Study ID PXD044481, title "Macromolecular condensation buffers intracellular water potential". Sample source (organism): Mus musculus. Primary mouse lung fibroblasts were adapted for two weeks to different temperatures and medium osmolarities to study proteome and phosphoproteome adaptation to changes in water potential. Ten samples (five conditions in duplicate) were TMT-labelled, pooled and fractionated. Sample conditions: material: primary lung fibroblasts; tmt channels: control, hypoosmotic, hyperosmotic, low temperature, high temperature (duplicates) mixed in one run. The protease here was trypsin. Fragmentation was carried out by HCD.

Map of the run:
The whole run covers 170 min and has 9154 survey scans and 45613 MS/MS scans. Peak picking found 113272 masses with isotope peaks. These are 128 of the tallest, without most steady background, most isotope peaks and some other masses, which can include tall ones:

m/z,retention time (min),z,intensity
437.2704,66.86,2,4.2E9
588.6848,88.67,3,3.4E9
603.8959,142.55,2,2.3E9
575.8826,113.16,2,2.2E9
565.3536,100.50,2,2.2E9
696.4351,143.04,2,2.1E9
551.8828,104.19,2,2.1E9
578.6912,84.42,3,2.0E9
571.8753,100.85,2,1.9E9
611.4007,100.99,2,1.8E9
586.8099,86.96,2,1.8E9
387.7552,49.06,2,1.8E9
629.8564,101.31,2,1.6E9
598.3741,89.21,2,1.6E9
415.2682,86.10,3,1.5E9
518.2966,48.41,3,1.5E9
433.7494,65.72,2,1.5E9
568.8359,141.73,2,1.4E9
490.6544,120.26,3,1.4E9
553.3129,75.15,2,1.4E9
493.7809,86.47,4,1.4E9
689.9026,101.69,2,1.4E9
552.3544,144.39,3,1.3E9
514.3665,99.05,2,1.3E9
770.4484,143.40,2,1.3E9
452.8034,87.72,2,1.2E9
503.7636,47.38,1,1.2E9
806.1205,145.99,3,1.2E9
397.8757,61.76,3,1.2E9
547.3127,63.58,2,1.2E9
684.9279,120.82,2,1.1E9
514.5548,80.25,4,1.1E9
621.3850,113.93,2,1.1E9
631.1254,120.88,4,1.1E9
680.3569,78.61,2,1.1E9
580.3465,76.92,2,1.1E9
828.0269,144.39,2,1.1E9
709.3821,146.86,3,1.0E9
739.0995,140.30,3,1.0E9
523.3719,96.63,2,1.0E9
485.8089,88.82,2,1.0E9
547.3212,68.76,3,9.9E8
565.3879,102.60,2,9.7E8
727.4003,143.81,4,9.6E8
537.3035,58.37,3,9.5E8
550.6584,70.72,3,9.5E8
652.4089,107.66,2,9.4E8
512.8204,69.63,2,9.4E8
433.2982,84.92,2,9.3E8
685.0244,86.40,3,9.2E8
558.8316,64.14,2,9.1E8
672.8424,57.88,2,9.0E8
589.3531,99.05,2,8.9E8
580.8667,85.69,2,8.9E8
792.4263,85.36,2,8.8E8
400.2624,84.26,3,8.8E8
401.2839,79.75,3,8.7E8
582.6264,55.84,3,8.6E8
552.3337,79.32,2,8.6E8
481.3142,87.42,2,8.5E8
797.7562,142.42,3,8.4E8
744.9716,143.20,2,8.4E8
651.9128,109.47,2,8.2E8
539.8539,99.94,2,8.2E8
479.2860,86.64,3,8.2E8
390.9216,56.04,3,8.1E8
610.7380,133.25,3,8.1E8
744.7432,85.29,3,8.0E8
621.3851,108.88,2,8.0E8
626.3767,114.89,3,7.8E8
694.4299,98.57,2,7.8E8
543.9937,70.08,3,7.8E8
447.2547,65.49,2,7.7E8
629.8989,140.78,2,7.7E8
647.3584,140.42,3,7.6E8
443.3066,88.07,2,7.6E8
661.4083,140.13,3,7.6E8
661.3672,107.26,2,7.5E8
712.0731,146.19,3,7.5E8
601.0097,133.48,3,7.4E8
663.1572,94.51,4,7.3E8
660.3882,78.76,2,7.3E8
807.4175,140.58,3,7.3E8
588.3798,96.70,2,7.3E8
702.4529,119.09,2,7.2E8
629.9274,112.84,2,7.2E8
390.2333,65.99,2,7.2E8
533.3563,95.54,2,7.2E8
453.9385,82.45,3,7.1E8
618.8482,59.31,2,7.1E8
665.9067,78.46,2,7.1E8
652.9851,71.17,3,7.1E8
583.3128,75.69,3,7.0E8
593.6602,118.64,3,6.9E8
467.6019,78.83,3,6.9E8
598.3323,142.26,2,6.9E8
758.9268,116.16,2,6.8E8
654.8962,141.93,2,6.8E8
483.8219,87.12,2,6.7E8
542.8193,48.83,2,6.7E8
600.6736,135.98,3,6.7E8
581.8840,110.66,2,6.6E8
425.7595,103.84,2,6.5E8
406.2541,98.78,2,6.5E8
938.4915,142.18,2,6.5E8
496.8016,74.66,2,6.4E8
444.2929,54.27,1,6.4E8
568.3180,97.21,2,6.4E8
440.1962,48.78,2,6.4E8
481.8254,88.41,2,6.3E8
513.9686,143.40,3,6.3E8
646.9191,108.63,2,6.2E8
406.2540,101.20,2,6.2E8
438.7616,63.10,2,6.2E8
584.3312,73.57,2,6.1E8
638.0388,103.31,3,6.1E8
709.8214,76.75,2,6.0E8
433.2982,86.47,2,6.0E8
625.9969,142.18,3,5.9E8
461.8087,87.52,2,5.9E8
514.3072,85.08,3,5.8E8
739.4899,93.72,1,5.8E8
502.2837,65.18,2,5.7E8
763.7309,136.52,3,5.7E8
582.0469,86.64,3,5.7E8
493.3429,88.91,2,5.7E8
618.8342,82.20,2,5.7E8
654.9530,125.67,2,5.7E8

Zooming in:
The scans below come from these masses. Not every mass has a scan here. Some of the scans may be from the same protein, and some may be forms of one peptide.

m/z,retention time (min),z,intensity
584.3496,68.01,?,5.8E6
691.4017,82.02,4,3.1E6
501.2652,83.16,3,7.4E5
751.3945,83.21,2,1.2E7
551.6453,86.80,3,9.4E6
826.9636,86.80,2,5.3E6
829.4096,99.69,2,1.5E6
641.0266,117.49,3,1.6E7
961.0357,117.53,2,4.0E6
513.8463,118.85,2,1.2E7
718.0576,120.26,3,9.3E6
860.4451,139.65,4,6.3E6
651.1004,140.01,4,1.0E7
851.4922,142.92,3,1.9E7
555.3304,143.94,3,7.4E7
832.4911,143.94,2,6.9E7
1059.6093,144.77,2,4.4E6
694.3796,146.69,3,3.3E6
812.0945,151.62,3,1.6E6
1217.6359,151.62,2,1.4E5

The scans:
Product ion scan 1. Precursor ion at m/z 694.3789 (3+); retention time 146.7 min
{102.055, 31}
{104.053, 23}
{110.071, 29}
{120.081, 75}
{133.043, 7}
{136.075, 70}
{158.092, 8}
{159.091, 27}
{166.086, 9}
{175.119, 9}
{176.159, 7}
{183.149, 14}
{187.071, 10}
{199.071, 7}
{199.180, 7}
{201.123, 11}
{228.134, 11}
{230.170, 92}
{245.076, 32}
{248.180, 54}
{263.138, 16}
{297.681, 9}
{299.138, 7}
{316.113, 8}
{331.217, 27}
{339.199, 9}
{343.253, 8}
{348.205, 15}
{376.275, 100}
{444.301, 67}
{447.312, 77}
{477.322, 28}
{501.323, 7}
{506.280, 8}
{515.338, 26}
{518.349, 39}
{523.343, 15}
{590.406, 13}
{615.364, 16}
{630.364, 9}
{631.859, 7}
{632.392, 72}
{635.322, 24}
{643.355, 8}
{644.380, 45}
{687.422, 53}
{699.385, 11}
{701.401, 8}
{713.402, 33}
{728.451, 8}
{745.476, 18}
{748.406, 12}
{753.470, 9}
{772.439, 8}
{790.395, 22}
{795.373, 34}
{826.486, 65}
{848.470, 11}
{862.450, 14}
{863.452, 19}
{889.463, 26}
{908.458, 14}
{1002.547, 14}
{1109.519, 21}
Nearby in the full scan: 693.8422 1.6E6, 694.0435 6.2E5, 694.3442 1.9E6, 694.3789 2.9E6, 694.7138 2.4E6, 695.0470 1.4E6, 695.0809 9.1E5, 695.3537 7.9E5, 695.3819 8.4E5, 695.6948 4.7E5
Peptide matches:
#1 (+229.16)-TVAEC(+57.02)VLYYYLTK(+229.16), probability 0.90
Source protein: Nuclear receptor corepressor 2 (Ncor2, Q9WU42)
Annotation:
102.055 imm(E)
133.043 imm(C(cam))
136.075 imm(Y)
230.170 cleaved tag
331.217 b1
376.275 y1
477.322 y2
501.323 b3
590.406 y3
630.364 b4
753.470 y4
790.395 b5
889.463 b6
1002.547 b7

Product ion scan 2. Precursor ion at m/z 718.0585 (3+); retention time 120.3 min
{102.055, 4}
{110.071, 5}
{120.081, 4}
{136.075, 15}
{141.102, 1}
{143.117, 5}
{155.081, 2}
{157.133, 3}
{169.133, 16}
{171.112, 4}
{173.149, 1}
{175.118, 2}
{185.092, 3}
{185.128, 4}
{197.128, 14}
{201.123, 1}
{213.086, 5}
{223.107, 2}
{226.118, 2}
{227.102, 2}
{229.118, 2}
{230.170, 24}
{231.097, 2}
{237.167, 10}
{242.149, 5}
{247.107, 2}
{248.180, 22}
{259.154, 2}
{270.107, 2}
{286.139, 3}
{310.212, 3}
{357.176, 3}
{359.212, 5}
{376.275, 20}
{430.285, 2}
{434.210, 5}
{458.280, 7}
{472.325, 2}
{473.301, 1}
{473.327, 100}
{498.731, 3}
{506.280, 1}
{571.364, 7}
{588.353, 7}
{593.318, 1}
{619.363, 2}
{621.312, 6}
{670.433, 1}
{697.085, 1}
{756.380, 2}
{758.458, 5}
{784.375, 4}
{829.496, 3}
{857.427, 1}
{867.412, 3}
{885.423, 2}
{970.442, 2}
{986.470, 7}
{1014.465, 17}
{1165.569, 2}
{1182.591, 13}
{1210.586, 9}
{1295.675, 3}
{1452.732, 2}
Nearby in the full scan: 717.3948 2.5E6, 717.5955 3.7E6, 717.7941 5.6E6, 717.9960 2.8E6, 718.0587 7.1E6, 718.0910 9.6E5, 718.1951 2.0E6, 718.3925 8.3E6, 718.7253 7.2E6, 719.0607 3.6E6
Peptide matches:
#1 RFGPYYTEPVIAGLDPK(+229.16), probability 0.99
Source protein: Proteasome subunit beta type-3 (Psmb3, Q9R1P1)
Annotation:
102.055 imm(E)
120.081 imm(F)
136.075 imm(Y)
143.117 int GL-28
155.081 int GP
157.133 int IA-28
169.133 int PV-28
171.112 int GL
185.092 int DP-28
185.128 int IA
197.128 int PV
201.123 int LD-28
213.086 int DP
227.102 int EP
229.118 int LD
230.170 cleaved tag
231.097 int TE
237.167 y2^2
242.149 int IAG
286.139 int GLD
310.212 int PVI
357.176 int AGLD
376.275 y1
434.210 b7-18^2
473.327 y2
498.731 b8-18^2
588.353 y3
593.318 a5
621.312 b5
756.380 a6
758.458 y5
784.375 b6
829.496 y6
857.427 a7
867.412 b7-18
885.423 b7
986.470 a8
1014.465 b8
1182.591 a10
1210.586 b10

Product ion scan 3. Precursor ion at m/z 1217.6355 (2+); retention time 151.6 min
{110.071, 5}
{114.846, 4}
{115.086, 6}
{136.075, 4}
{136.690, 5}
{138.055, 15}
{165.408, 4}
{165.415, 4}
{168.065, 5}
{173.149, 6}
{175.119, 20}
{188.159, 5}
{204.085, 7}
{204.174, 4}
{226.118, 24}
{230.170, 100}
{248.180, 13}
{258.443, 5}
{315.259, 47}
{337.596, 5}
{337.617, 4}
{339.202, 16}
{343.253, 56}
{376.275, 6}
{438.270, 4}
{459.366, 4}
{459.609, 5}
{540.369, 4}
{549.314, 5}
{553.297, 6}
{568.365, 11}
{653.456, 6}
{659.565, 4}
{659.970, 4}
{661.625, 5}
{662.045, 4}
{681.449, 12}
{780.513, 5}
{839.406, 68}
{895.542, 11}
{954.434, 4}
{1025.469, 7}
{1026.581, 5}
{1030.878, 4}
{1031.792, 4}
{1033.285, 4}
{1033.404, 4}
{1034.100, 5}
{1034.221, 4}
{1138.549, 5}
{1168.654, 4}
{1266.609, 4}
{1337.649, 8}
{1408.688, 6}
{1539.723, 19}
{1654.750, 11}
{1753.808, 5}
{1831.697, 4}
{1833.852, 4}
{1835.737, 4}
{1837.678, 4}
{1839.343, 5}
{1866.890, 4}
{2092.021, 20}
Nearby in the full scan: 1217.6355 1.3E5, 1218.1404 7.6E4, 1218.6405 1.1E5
Peptide matches:
#1 (+229.16)-LPQLVDMAAQIADGMAYIER, probability 0.99
Source protein: Tyrosine-protein kinase Yes (Yes1, Q04736)
Annotation:
136.075 imm(Y)
175.119 y1
226.118 int PQ
230.170 cleaved tag
315.259 a1
339.202 int PQL
343.253 b1
438.270 int PQLV
540.369 a3
553.297 int PQLVD
568.365 b3
653.456 a4
681.449 b4
780.513 b5
839.406 y7
895.542 b6
954.434 y8
1025.469 y9
1026.581 b7
1138.549 y10
1168.654 b9
1266.609 y11
1337.649 y12
1408.688 y13
1539.723 y14
1654.750 y15
1753.808 y16
1866.890 y17
2092.021 y19

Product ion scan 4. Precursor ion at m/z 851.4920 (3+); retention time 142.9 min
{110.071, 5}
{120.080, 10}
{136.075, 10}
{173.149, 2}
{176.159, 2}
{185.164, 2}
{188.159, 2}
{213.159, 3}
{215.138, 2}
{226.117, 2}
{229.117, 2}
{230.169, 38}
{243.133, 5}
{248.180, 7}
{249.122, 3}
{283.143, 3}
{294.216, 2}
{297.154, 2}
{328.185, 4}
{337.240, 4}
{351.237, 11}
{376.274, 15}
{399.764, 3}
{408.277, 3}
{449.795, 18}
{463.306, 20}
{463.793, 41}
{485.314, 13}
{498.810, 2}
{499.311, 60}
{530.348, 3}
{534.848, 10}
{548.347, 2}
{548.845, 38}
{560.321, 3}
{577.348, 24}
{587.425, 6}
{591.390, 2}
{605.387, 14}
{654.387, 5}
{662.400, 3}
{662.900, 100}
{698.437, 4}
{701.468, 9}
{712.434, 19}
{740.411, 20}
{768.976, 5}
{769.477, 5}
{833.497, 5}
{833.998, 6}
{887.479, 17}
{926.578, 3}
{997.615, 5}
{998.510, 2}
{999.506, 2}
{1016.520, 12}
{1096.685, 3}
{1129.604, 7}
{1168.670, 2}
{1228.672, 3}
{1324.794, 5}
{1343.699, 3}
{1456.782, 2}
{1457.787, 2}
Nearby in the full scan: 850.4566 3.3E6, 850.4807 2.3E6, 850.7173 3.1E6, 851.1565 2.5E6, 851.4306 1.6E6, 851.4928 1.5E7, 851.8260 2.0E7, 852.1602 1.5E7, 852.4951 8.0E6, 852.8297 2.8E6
Peptide matches:
#1 (+229.16)-K(+229.16)NPQAVLDVLEFYNSK(+229.16), probability 0.99
Source protein: Serine/threonine-protein kinase PAK 1 (Pak1, O88643)
Annotation:
120.080 imm(F)
136.075 imm(Y)
185.164 int VL-28
213.159 int VL
215.138 int LE-28
226.117 int PQ
229.117 int LD
230.169 cleaved tag
243.133 int LE
294.216 b1^2
297.154 int PQA
328.185 int VLD
351.237 b2^2
376.274 y1
399.764 b3^2
463.306 y2
463.793 b4^2
499.311 b5^2
548.845 b6^2
560.321 y3-17
577.348 y3
587.425 b1
605.387 b7^2
654.387 b8-17^2
662.900 b8^2
701.468 b2
712.434 b9^2
740.411 y4
768.976 b10^2
769.477 b10^2+i
833.497 b11^2
833.998 b11^2+i
887.479 y5
926.578 b4
997.615 b5
998.510 y6-18
999.506 y6-18+i
1016.520 y6
1096.685 b6
1129.604 y7
1228.672 y8
1324.794 b8
1343.699 y9
1456.782 y10
1457.787 y10+i

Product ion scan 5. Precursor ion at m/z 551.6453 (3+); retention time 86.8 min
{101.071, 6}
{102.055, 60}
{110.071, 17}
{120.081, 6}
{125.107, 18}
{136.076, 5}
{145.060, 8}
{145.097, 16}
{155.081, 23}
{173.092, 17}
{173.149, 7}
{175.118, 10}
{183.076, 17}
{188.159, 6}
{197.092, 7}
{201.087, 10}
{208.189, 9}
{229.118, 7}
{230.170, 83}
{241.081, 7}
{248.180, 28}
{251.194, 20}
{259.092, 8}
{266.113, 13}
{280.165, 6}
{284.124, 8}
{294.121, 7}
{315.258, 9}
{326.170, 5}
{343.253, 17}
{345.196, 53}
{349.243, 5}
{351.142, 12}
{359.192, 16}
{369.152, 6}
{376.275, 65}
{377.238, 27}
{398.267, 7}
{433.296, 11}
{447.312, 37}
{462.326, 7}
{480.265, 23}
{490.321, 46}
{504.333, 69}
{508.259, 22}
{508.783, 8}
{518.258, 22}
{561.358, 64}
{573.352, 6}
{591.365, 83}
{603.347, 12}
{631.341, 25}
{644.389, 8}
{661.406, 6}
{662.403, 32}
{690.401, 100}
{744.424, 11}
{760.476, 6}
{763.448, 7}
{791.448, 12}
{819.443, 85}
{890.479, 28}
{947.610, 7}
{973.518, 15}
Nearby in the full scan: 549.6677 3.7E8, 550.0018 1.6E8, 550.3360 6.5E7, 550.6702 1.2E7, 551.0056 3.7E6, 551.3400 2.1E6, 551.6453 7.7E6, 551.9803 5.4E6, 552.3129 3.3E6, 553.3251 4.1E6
Peptide matches:
#1 (+229.16)-FIAEEATASGAK(+229.16), probability 0.99
Source protein: Inositol monophosphatase 2 (Impa2, Q91UZ5)
Annotation:
102.055 imm(E)
120.081 imm(F)
145.060 int SG
145.097 int AT-28
155.081 int AT-18
173.092 int AT
183.076 int AE-18
201.087 int AE
230.170 cleaved tag
241.081 int EE-18
259.092 int EE
349.243 a1
376.275 y1
377.238 b1
447.312 y2
462.326 a2
490.321 b2
504.333 y3
561.358 b3
573.352 y4-18
591.365 y4
644.389 y5-18
662.403 y5
690.401 b4
763.448 y6
791.448 a5
819.443 b5
890.479 b6
973.518 b7-18

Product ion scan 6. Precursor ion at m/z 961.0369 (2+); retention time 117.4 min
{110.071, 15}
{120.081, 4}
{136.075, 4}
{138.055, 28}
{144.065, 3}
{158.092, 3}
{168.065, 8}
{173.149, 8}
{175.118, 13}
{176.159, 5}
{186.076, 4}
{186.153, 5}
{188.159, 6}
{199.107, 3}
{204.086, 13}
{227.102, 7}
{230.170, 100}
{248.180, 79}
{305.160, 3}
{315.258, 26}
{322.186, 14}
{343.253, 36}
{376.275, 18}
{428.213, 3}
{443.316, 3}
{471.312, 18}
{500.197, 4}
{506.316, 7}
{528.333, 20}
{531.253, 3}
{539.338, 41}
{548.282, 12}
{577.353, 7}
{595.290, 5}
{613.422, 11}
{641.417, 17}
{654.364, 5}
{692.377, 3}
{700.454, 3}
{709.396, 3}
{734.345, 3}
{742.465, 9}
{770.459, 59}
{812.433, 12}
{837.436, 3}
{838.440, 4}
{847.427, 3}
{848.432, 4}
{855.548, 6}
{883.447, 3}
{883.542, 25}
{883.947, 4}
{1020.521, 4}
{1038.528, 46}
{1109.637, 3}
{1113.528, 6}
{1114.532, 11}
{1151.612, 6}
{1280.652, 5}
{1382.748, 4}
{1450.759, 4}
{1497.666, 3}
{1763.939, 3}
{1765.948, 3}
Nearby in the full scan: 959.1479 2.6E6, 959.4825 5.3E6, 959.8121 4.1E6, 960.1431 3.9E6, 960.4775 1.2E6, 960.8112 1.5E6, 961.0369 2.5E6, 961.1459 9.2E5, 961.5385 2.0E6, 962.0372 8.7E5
Peptide matches:
#1 (+229.16)-LQGIEIPEGTDYK(+229.16), probability 0.99
Source protein: Iron-sulfur cluster co-chaperone protein HscB (Hscb, Q8K3A0)
Annotation:
136.075 imm(Y)
199.107 int PE-28
227.102 int PE
230.170 cleaved tag
315.258 a1
343.253 b1
376.275 y1
428.213 int QGIE
443.316 a2
471.312 b2
500.197 int PEGTD
528.333 b3
539.338 y2
613.422 a4
641.417 b4
654.364 y3
742.465 a5
770.459 b5
812.433 y5
855.548 a6
883.542 b6
1020.521 y7-18
1038.528 y7
1109.637 b8
1151.612 y8
1280.652 y9
1450.759 y11

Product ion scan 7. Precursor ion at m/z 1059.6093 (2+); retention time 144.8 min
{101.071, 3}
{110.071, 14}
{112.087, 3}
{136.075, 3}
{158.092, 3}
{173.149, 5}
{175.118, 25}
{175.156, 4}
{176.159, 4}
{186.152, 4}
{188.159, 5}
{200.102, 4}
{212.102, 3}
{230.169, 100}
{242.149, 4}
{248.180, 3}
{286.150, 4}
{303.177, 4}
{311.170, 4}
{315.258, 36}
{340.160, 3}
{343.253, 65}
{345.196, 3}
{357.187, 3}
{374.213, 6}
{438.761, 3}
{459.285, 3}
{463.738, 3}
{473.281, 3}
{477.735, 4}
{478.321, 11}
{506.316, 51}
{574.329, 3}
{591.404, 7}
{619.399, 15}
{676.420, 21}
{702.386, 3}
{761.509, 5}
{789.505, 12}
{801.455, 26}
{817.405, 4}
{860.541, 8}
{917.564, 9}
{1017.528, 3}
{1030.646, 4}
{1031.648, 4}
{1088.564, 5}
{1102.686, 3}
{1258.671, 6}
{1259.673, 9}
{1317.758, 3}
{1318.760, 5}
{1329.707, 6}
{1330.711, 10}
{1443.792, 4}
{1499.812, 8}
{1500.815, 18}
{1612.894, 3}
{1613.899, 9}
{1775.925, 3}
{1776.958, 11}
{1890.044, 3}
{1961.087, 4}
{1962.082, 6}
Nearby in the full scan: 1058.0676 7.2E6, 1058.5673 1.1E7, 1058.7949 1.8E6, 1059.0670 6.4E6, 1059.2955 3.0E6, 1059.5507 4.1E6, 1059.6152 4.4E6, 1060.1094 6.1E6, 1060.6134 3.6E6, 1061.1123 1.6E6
Peptide matches:
#1 (+229.16)-LYIGLAGLATDVQTVAQR, probability 0.99
Source protein: Proteasome subunit beta type-3 (Psmb3, Q9R1P1)
Annotation:
101.071 imm(Q)
112.087 imm(R-17)
136.075 imm(Y)
158.092 y1-17
175.118 y1
200.102 int AQ
230.169 cleaved tag
242.149 int GLA
286.150 y2-17
303.177 y2
315.258 a1
343.253 b1
357.187 y3-17
374.213 y3
473.281 y4
478.321 a2
506.316 b2
574.329 y5
591.404 a3
619.399 b3
676.420 b4
702.386 y6
761.509 a5
789.505 b5
801.455 y7
860.541 b6
917.564 b7
1017.528 y9
1030.646 b8
1031.648 b8+i
1088.564 y10
1258.671 y12
1259.673 y12+i
1317.758 b11
1329.707 y13
1330.711 y13+i
1499.812 y15
1612.894 y16

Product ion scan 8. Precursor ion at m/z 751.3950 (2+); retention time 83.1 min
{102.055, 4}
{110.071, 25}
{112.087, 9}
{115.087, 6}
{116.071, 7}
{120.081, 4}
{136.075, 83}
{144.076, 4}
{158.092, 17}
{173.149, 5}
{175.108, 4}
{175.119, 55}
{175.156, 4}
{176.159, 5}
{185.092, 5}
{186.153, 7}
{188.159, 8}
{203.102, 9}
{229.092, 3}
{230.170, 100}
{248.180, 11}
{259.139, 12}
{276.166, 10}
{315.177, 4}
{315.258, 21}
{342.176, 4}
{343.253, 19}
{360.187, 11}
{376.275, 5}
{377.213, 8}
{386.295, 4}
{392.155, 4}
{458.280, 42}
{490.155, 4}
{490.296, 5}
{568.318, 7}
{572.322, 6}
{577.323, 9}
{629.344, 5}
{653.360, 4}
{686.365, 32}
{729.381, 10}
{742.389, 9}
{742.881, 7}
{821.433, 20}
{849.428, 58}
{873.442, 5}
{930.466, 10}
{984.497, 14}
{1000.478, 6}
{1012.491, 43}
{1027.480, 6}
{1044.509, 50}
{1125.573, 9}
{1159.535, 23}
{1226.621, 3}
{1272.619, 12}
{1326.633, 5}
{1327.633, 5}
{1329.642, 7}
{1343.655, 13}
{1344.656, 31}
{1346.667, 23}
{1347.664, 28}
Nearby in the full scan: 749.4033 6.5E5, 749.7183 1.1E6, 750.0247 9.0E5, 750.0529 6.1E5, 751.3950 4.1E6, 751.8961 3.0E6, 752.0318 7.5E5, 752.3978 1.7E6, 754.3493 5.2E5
Peptide matches:
#1 (+229.16)-LDNGGYYITTR, probability 0.99
Source protein: Tyrosine-protein kinase Yes (Yes1, Q04736) (or a close relative)
Annotation:
112.087 imm(R-17)
136.075 imm(Y)
158.092 y1-17
175.108 int TT-28
175.119 y1
185.092 int TT-18
203.102 int TT
229.092 int NGG
230.170 cleaved tag
259.139 y2-17
276.166 y2
315.258 a1
343.253 b1
360.187 y3-17
377.213 y3
392.155 int NGGY
458.280 b2
490.296 y4
572.322 b3
629.344 b4
653.360 y5
686.365 b5
742.389 parent-18^2
742.881 parent-17^2
821.433 a6
849.428 b6
873.442 y7
930.466 y8
984.497 a7
1012.491 b7
1027.480 y9-17
1044.509 y9
1125.573 b8
1159.535 y10
1226.621 b9

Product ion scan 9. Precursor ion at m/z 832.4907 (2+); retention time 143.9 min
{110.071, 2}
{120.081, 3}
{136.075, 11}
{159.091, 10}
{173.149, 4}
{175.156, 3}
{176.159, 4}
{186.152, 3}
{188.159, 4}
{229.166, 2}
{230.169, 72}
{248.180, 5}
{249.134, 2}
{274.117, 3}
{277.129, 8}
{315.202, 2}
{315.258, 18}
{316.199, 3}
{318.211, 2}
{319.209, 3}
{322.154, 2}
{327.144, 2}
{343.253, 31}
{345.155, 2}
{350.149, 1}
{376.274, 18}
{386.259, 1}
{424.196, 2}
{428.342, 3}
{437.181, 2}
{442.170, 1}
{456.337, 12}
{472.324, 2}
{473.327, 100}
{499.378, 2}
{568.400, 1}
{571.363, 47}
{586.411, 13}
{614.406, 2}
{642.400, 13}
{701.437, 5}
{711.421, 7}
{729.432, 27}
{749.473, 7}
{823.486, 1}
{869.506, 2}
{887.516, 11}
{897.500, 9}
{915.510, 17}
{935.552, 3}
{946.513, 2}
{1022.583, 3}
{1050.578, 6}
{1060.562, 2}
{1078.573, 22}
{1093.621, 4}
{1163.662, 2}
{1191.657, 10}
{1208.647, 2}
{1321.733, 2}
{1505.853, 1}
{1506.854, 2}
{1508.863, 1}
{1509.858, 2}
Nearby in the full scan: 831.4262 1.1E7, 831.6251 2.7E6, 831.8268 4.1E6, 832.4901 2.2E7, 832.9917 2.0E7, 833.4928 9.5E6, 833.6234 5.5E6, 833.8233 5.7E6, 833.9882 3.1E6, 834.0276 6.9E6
Peptide matches:
#1 (+229.16)-LLDASWYLPK(+229.16), probability 0.99
Source protein: 3-mercaptopyruvate sulfurtransferase (Mpst, Q99J99)
Annotation:
136.075 imm(Y)
159.091 imm(W)
230.169 cleaved tag
274.117 int SW
315.258 a1
322.154 int WY-28
327.144 int ASW-18
343.253 b1
345.155 int ASW
350.149 int WY
376.274 y1
428.342 a2
437.181 int SWY
456.337 b2
473.327 y2
568.400 y3-18
571.363 b3
586.411 y3
614.406 a4
642.400 b4
701.437 a5
711.421 b5-18
729.432 b5
749.473 y4
823.486 parent-18^2
887.516 a6
897.500 b6-18
915.510 b6
935.552 y5
1022.583 y6
1050.578 a7
1060.562 b7-18
1078.573 b7
1093.621 y7
1163.662 a8
1191.657 b8
1208.647 y8
1321.733 y9

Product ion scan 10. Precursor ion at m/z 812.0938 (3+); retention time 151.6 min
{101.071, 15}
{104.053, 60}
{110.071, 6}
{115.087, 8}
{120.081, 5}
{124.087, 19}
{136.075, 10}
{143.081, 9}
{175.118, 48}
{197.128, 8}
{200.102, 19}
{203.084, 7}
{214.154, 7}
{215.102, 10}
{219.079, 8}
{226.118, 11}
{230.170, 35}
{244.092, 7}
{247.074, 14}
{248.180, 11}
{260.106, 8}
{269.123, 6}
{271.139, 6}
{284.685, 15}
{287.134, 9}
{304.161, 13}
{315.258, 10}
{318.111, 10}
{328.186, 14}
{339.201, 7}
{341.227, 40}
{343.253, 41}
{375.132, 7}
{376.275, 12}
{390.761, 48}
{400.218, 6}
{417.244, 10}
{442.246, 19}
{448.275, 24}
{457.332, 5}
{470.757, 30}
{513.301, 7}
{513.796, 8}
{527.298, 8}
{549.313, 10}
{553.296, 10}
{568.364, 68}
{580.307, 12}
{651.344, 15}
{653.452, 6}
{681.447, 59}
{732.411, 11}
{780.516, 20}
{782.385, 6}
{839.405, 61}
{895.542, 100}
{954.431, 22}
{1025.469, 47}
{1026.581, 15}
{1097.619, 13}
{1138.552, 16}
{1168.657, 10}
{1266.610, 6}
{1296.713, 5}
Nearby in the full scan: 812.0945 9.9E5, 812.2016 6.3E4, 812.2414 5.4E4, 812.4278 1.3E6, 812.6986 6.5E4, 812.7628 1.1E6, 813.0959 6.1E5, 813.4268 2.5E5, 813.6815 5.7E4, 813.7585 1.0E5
The same neutral mass as scan 3, at another charge and at about the same time. Recurring here: scan 3's b7, b9, y1, y7, y8, y9, y10 and y11.
Peptide matches:
#1 (+229.16)-LPQLVDMAAQIADGMAYIER, probability 0.99
Source protein: Tyrosine-protein kinase Yes (Yes1, Q04736)
Annotation:
101.071 imm(Q)
104.053 imm(M)
115.087 int AA-28
136.075 imm(Y)
143.081 int AA
175.118 y1
200.102 int AQ
203.084 int MA
215.102 int VD
219.079 int DM-28
226.118 int PQ
230.170 cleaved tag
244.092 int ADG
247.074 int DM
260.106 int GMA
271.139 int AAQ
287.134 y2-17
304.161 y2
315.258 a1
318.111 int DMA
328.186 int LVD
339.201 int PQL
343.253 b1
375.132 int ADGM
400.218 y3-17
417.244 y3
553.296 int PQLVD
568.364 b3
580.307 y4
651.344 y5
653.452 a4
681.447 b4
780.516 b5
782.385 y6
839.405 y7
895.542 b6
954.431 y8
1025.469 y9
1026.581 b7
1097.619 b8
1138.552 y10
1168.657 b9
1266.610 y11
1296.713 b10

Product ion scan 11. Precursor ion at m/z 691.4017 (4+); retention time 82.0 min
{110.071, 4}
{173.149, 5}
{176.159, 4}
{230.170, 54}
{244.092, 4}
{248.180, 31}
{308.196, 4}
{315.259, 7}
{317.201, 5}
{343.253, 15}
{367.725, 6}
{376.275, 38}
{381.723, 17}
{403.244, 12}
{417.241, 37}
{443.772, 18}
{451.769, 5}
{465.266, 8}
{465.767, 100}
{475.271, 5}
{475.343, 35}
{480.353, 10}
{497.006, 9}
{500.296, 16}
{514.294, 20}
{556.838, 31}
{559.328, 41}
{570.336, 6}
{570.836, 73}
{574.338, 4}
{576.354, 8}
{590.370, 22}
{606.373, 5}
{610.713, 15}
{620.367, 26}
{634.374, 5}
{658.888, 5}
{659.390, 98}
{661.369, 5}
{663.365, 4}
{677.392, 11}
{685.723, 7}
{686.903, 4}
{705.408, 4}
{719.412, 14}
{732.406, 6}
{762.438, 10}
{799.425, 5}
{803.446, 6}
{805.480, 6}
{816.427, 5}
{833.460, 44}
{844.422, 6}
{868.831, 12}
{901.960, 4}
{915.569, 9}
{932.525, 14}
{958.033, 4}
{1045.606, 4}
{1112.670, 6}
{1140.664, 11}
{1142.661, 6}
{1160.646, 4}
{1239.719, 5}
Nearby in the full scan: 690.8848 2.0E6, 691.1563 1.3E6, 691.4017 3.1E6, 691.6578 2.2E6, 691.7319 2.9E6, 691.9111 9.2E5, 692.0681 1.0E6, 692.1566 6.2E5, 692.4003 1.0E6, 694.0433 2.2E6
Peptide matches:
#1 (+229.16)-SASVSAAEPEDK(+229.16)GDIIK(+229.16)K(+229.16) picked at isotope +1, probability 0.75
Source protein: Intermembrane lipid transfer protein VPS13A (Vps13a, Q5H8C4), if the peptide is right
Annotation:
230.170 cleaved tag
317.201 b1
376.275 y1
475.271 b3
480.353 y4^2
497.006 y7^3
574.338 b4
610.713 y10^3
661.369 b5
686.903 parent-17^4
732.406 b6
803.446 b7
901.960 b14^2
915.569 y10^2

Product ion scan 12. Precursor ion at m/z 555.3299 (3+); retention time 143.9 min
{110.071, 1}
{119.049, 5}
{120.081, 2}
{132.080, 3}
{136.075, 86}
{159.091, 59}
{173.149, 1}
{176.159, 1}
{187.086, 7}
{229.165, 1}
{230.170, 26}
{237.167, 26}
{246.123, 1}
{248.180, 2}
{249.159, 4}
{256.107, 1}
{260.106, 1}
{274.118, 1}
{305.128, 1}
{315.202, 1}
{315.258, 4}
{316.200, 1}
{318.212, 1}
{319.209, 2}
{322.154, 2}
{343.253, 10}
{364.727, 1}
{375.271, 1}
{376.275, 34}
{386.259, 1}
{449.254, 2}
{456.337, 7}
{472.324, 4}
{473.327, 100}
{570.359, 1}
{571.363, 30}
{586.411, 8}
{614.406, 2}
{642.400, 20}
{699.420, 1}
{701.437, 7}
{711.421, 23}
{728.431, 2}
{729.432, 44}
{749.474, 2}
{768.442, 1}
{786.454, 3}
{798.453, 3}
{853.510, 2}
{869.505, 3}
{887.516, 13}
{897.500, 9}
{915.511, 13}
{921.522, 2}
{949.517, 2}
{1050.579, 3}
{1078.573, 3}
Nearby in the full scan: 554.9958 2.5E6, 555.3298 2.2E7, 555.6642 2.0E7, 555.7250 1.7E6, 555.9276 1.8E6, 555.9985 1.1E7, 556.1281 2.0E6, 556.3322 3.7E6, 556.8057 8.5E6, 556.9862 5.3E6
Same neutral mass as scan 9, at another charge and at about the same time. Recurring here: scan 9's b4, b5, b6, b7, y1, y2, y3 and y4.
Peptide matches:
#1 (+229.16)-LLDASWYLPK(+229.16), probability 0.99
Source protein: 3-mercaptopyruvate sulfurtransferase (Mpst, Q99J99)
Annotation:
136.075 imm(Y)
159.091 imm(W)
230.170 cleaved tag
237.167 y2^2
246.123 int SW-28
256.107 int SW-18
274.118 int SW
315.258 a1
343.253 b1
376.275 y1
456.337 b2
473.327 y2
571.363 b3
586.411 y3
614.406 a4
642.400 b4
701.437 a5
711.421 b5-18
729.432 b5
749.474 y4
887.516 a6
897.500 b6-18
915.511 b6
1050.579 a7
1078.573 b7

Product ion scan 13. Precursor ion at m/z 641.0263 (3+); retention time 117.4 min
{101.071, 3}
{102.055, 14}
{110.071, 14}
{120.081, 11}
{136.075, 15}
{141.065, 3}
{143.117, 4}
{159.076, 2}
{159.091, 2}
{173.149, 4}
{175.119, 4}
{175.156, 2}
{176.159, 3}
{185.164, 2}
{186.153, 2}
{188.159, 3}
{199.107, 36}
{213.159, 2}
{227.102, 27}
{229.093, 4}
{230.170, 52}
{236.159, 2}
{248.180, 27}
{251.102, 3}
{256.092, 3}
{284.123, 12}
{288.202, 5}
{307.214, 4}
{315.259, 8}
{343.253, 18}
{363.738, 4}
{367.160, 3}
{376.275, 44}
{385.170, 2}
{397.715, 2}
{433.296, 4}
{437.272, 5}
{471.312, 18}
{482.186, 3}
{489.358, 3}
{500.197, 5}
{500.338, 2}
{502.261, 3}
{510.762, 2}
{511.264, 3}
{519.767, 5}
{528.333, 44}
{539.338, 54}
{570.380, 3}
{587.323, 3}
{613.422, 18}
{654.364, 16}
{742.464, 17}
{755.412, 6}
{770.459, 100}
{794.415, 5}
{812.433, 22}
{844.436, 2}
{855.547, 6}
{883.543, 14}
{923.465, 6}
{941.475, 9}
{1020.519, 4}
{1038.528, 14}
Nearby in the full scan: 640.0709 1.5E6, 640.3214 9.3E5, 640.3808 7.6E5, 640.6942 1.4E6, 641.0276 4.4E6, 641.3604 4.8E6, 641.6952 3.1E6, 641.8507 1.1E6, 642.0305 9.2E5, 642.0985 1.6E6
Same neutral mass as scan 6, in a different charge state and at about the same time. Recurring here: that scan's b3, b5, b6, y1, y2, y3, y5 and y7.
Peptide matches:
#1 (+229.16)-LQGIEIPEGTDYK(+229.16), probability 0.99
Source protein: Iron-sulfur cluster co-chaperone protein HscB (Hscb, Q8K3A0)
Annotation:
101.071 imm(Q)
102.055 imm(E)
136.075 imm(Y)
141.065 int GT-18
159.076 int GT
199.107 int PE-28
227.102 int PE
230.170 cleaved tag
284.123 int PEG
315.259 a1
343.253 b1
376.275 y1
385.170 int PEGT
397.715 y5-18^2
471.312 b2
500.197 int PEGTD
500.338 a3
510.762 y7-18^2
519.767 y7^2
528.333 b3
539.338 y2
654.364 y3
742.464 a5
755.412 y4
770.459 b5
794.415 y5-18
812.433 y5
855.547 a6
883.543 b6
923.465 y6-18
941.475 y6
1020.519 y7-18
1038.528 y7

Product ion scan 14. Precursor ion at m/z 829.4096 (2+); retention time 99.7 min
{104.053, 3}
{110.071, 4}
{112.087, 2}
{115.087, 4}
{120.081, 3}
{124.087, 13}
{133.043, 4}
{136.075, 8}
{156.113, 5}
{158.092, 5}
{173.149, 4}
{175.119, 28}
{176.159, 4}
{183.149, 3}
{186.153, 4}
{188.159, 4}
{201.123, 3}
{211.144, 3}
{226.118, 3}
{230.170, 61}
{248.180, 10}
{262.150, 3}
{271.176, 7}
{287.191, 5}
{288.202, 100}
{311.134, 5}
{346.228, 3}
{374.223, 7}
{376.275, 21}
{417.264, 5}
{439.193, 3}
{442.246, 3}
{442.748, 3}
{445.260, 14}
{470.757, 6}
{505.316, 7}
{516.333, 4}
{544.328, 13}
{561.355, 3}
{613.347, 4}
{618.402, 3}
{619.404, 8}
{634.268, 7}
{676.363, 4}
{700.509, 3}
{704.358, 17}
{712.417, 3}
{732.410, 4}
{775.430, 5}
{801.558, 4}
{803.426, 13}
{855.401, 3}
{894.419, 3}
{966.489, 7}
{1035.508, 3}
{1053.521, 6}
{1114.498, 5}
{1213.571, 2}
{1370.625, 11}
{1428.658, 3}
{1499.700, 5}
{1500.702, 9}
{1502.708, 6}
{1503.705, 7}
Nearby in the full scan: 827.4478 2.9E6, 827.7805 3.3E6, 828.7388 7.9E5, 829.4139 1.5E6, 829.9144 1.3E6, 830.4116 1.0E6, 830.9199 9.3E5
Peptide matches:
#1 (+229.16)-GSAVC(+57.02)VYSMADIR, probability 0.90
Source protein: Semaphorin-3F (Sema3f, O88632) (or a close relative)
Annotation:
104.053 imm(M)
112.087 imm(R-17)
133.043 imm(C(cam))
136.075 imm(Y)
158.092 y1-17
175.119 y1
230.170 cleaved tag
271.176 y2-17
287.191 b1
288.202 y2
346.228 a2
374.223 b2
417.264 a3
445.260 b3
516.333 a4
544.328 b4
676.363 a5
704.358 b5
775.430 a6
803.426 b6
855.401 y7
966.489 b7
1035.508 b8-18
1053.521 b8
1114.498 y9
1213.571 y10
1370.625 b11

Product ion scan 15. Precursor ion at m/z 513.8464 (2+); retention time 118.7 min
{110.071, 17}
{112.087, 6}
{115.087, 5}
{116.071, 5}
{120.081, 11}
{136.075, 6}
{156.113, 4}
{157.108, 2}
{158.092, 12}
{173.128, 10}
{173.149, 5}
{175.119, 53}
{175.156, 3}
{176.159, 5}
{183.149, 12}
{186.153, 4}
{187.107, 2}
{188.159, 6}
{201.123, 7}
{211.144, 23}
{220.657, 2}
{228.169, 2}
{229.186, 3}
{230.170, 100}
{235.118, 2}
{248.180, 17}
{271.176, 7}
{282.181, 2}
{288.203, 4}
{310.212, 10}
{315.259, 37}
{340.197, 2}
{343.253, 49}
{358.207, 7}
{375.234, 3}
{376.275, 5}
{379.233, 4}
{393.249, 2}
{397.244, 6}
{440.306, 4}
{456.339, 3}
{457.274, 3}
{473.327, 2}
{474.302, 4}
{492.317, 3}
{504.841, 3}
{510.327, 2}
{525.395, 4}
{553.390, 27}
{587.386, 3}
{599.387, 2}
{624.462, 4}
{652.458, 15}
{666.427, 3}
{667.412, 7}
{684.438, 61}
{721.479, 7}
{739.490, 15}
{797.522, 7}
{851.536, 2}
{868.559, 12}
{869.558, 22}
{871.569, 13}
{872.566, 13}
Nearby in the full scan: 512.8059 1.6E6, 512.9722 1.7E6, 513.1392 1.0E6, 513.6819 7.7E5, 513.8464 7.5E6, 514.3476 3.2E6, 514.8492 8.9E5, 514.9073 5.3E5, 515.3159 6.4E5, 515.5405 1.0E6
Peptide matches:
#1 (+229.16)-LPLVSLR, probability 0.99
Source protein: Intermembrane lipid transfer protein VPS13A (Vps13a, Q5H8C4)
Annotation:
112.087 imm(R-17)
157.108 y1-18
158.092 y1-17
173.128 int SL-28
175.119 y1
183.149 int PL-28
187.107 int VS
201.123 int SL
211.144 int PL
230.170 cleaved tag
271.176 y2-17
288.203 y2
310.212 int PLV
315.259 a1
343.253 b1
358.207 y3-17
375.234 y3
397.244 int PLVS
440.306 b2
457.274 y4-17
474.302 y4
504.841 parent-18^2
510.327 int PLVSL
525.395 a3
553.390 b3
587.386 y5
624.462 a4
652.458 b4
666.427 y6-18
667.412 y6-17
684.438 y6
721.479 b5-18
739.490 b5

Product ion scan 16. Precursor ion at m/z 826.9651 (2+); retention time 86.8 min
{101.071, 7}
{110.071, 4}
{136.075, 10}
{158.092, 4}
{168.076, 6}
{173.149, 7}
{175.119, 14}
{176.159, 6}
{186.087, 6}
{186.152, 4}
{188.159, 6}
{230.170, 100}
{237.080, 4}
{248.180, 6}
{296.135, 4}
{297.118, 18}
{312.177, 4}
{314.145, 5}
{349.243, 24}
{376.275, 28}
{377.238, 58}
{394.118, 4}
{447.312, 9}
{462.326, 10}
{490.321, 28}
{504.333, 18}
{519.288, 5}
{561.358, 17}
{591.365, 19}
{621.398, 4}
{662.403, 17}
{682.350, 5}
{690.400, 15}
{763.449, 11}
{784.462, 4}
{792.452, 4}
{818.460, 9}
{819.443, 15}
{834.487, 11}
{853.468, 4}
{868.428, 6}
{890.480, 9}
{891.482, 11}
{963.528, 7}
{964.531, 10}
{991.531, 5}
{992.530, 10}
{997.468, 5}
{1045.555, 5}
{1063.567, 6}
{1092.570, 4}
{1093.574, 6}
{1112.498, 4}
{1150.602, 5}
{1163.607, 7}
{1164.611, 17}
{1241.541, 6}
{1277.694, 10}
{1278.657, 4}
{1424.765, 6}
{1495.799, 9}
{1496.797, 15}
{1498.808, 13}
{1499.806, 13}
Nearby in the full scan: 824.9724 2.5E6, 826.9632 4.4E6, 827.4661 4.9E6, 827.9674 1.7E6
The same neutral mass as scan 5, at another charge and at about the same time. Recurring here: that scan's b5, b6, y1, y2, y3, y4, y5 and y6.
Peptide matches:
#1 (+229.16)-FIAEEATASGAK(+229.16), probability 0.99
Source protein: Inositol monophosphatase 2 (Impa2, Q91UZ5)
Annotation:
230.170 cleaved tag
349.243 a1
376.275 y1
377.238 b1
447.312 y2
462.326 a2
490.321 b2
504.333 y3
561.358 b3
591.365 y4
662.403 y5
690.400 b4
763.449 y6
819.443 b5
834.487 y7
890.480 b6
963.528 y8
991.531 b7
1092.570 y9
1163.607 y10

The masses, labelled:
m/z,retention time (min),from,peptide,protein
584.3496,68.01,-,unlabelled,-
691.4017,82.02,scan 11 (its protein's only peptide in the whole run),(+229.16)-SASVSAAEPEDK(+229.16)GDIIK(+229.16)K(+229.16) picked at isotope +1 (uncertain),"Vps13a, if the peptide is right (rests on one peptide)"
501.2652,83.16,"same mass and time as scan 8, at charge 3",(+229.16)-LDNGGYYITTR,Yes1 (or a close relative)
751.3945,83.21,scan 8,(+229.16)-LDNGGYYITTR,Yes1 (or a close relative)
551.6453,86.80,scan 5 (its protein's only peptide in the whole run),(+229.16)-FIAEEATASGAK(+229.16),Impa2 (rests on one peptide)
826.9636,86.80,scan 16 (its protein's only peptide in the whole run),(+229.16)-FIAEEATASGAK(+229.16),Impa2 (rests on one peptide)
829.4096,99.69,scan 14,(+229.16)-GSAVC(+57.02)VYSMADIR,Sema3f (or a close relative)
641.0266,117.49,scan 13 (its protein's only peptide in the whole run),(+229.16)-LQGIEIPEGTDYK(+229.16),Hscb (rests on one peptide)
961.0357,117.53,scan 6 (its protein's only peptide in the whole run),(+229.16)-LQGIEIPEGTDYK(+229.16),Hscb (rests on one peptide)
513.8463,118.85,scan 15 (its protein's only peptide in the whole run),(+229.16)-LPLVSLR,Vps13a (rests on one peptide)
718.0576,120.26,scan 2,RFGPYYTEPVIAGLDPK(+229.16),Psmb3
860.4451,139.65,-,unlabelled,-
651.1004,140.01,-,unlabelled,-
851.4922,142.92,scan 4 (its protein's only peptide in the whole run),(+229.16)-K(+229.16)NPQAVLDVLEFYNSK(+229.16),Pak1 (rests on one peptide)
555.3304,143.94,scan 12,(+229.16)-LLDASWYLPK(+229.16),Mpst
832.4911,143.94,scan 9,(+229.16)-LLDASWYLPK(+229.16),Mpst
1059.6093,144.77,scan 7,(+229.16)-LYIGLAGLATDVQTVAQR,Psmb3
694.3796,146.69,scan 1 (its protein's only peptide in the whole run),(+229.16)-TVAEC(+57.02)VLYYYLTK(+229.16),Ncor2 (rests on one peptide)
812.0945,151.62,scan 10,(+229.16)-LPQLVDMAAQIADGMAYIER,Yes1
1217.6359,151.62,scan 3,(+229.16)-LPQLVDMAAQIADGMAYIER,Yes1

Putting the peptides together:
- Scans 2 and 7: 2 peptides of Proteasome subunit beta type-3 (Psmb3, Q9R1P1). These scans cover residues 49-66 and 99-115 of its 205 residues.
- Scans 3, 8 and 10: 2 peptides of Tyrosine-protein kinase Yes (Yes1, Q04736). These scans cover residues 215-225 and 368-387 of its 541 residues. 1 of the peptides could also come from a close relative.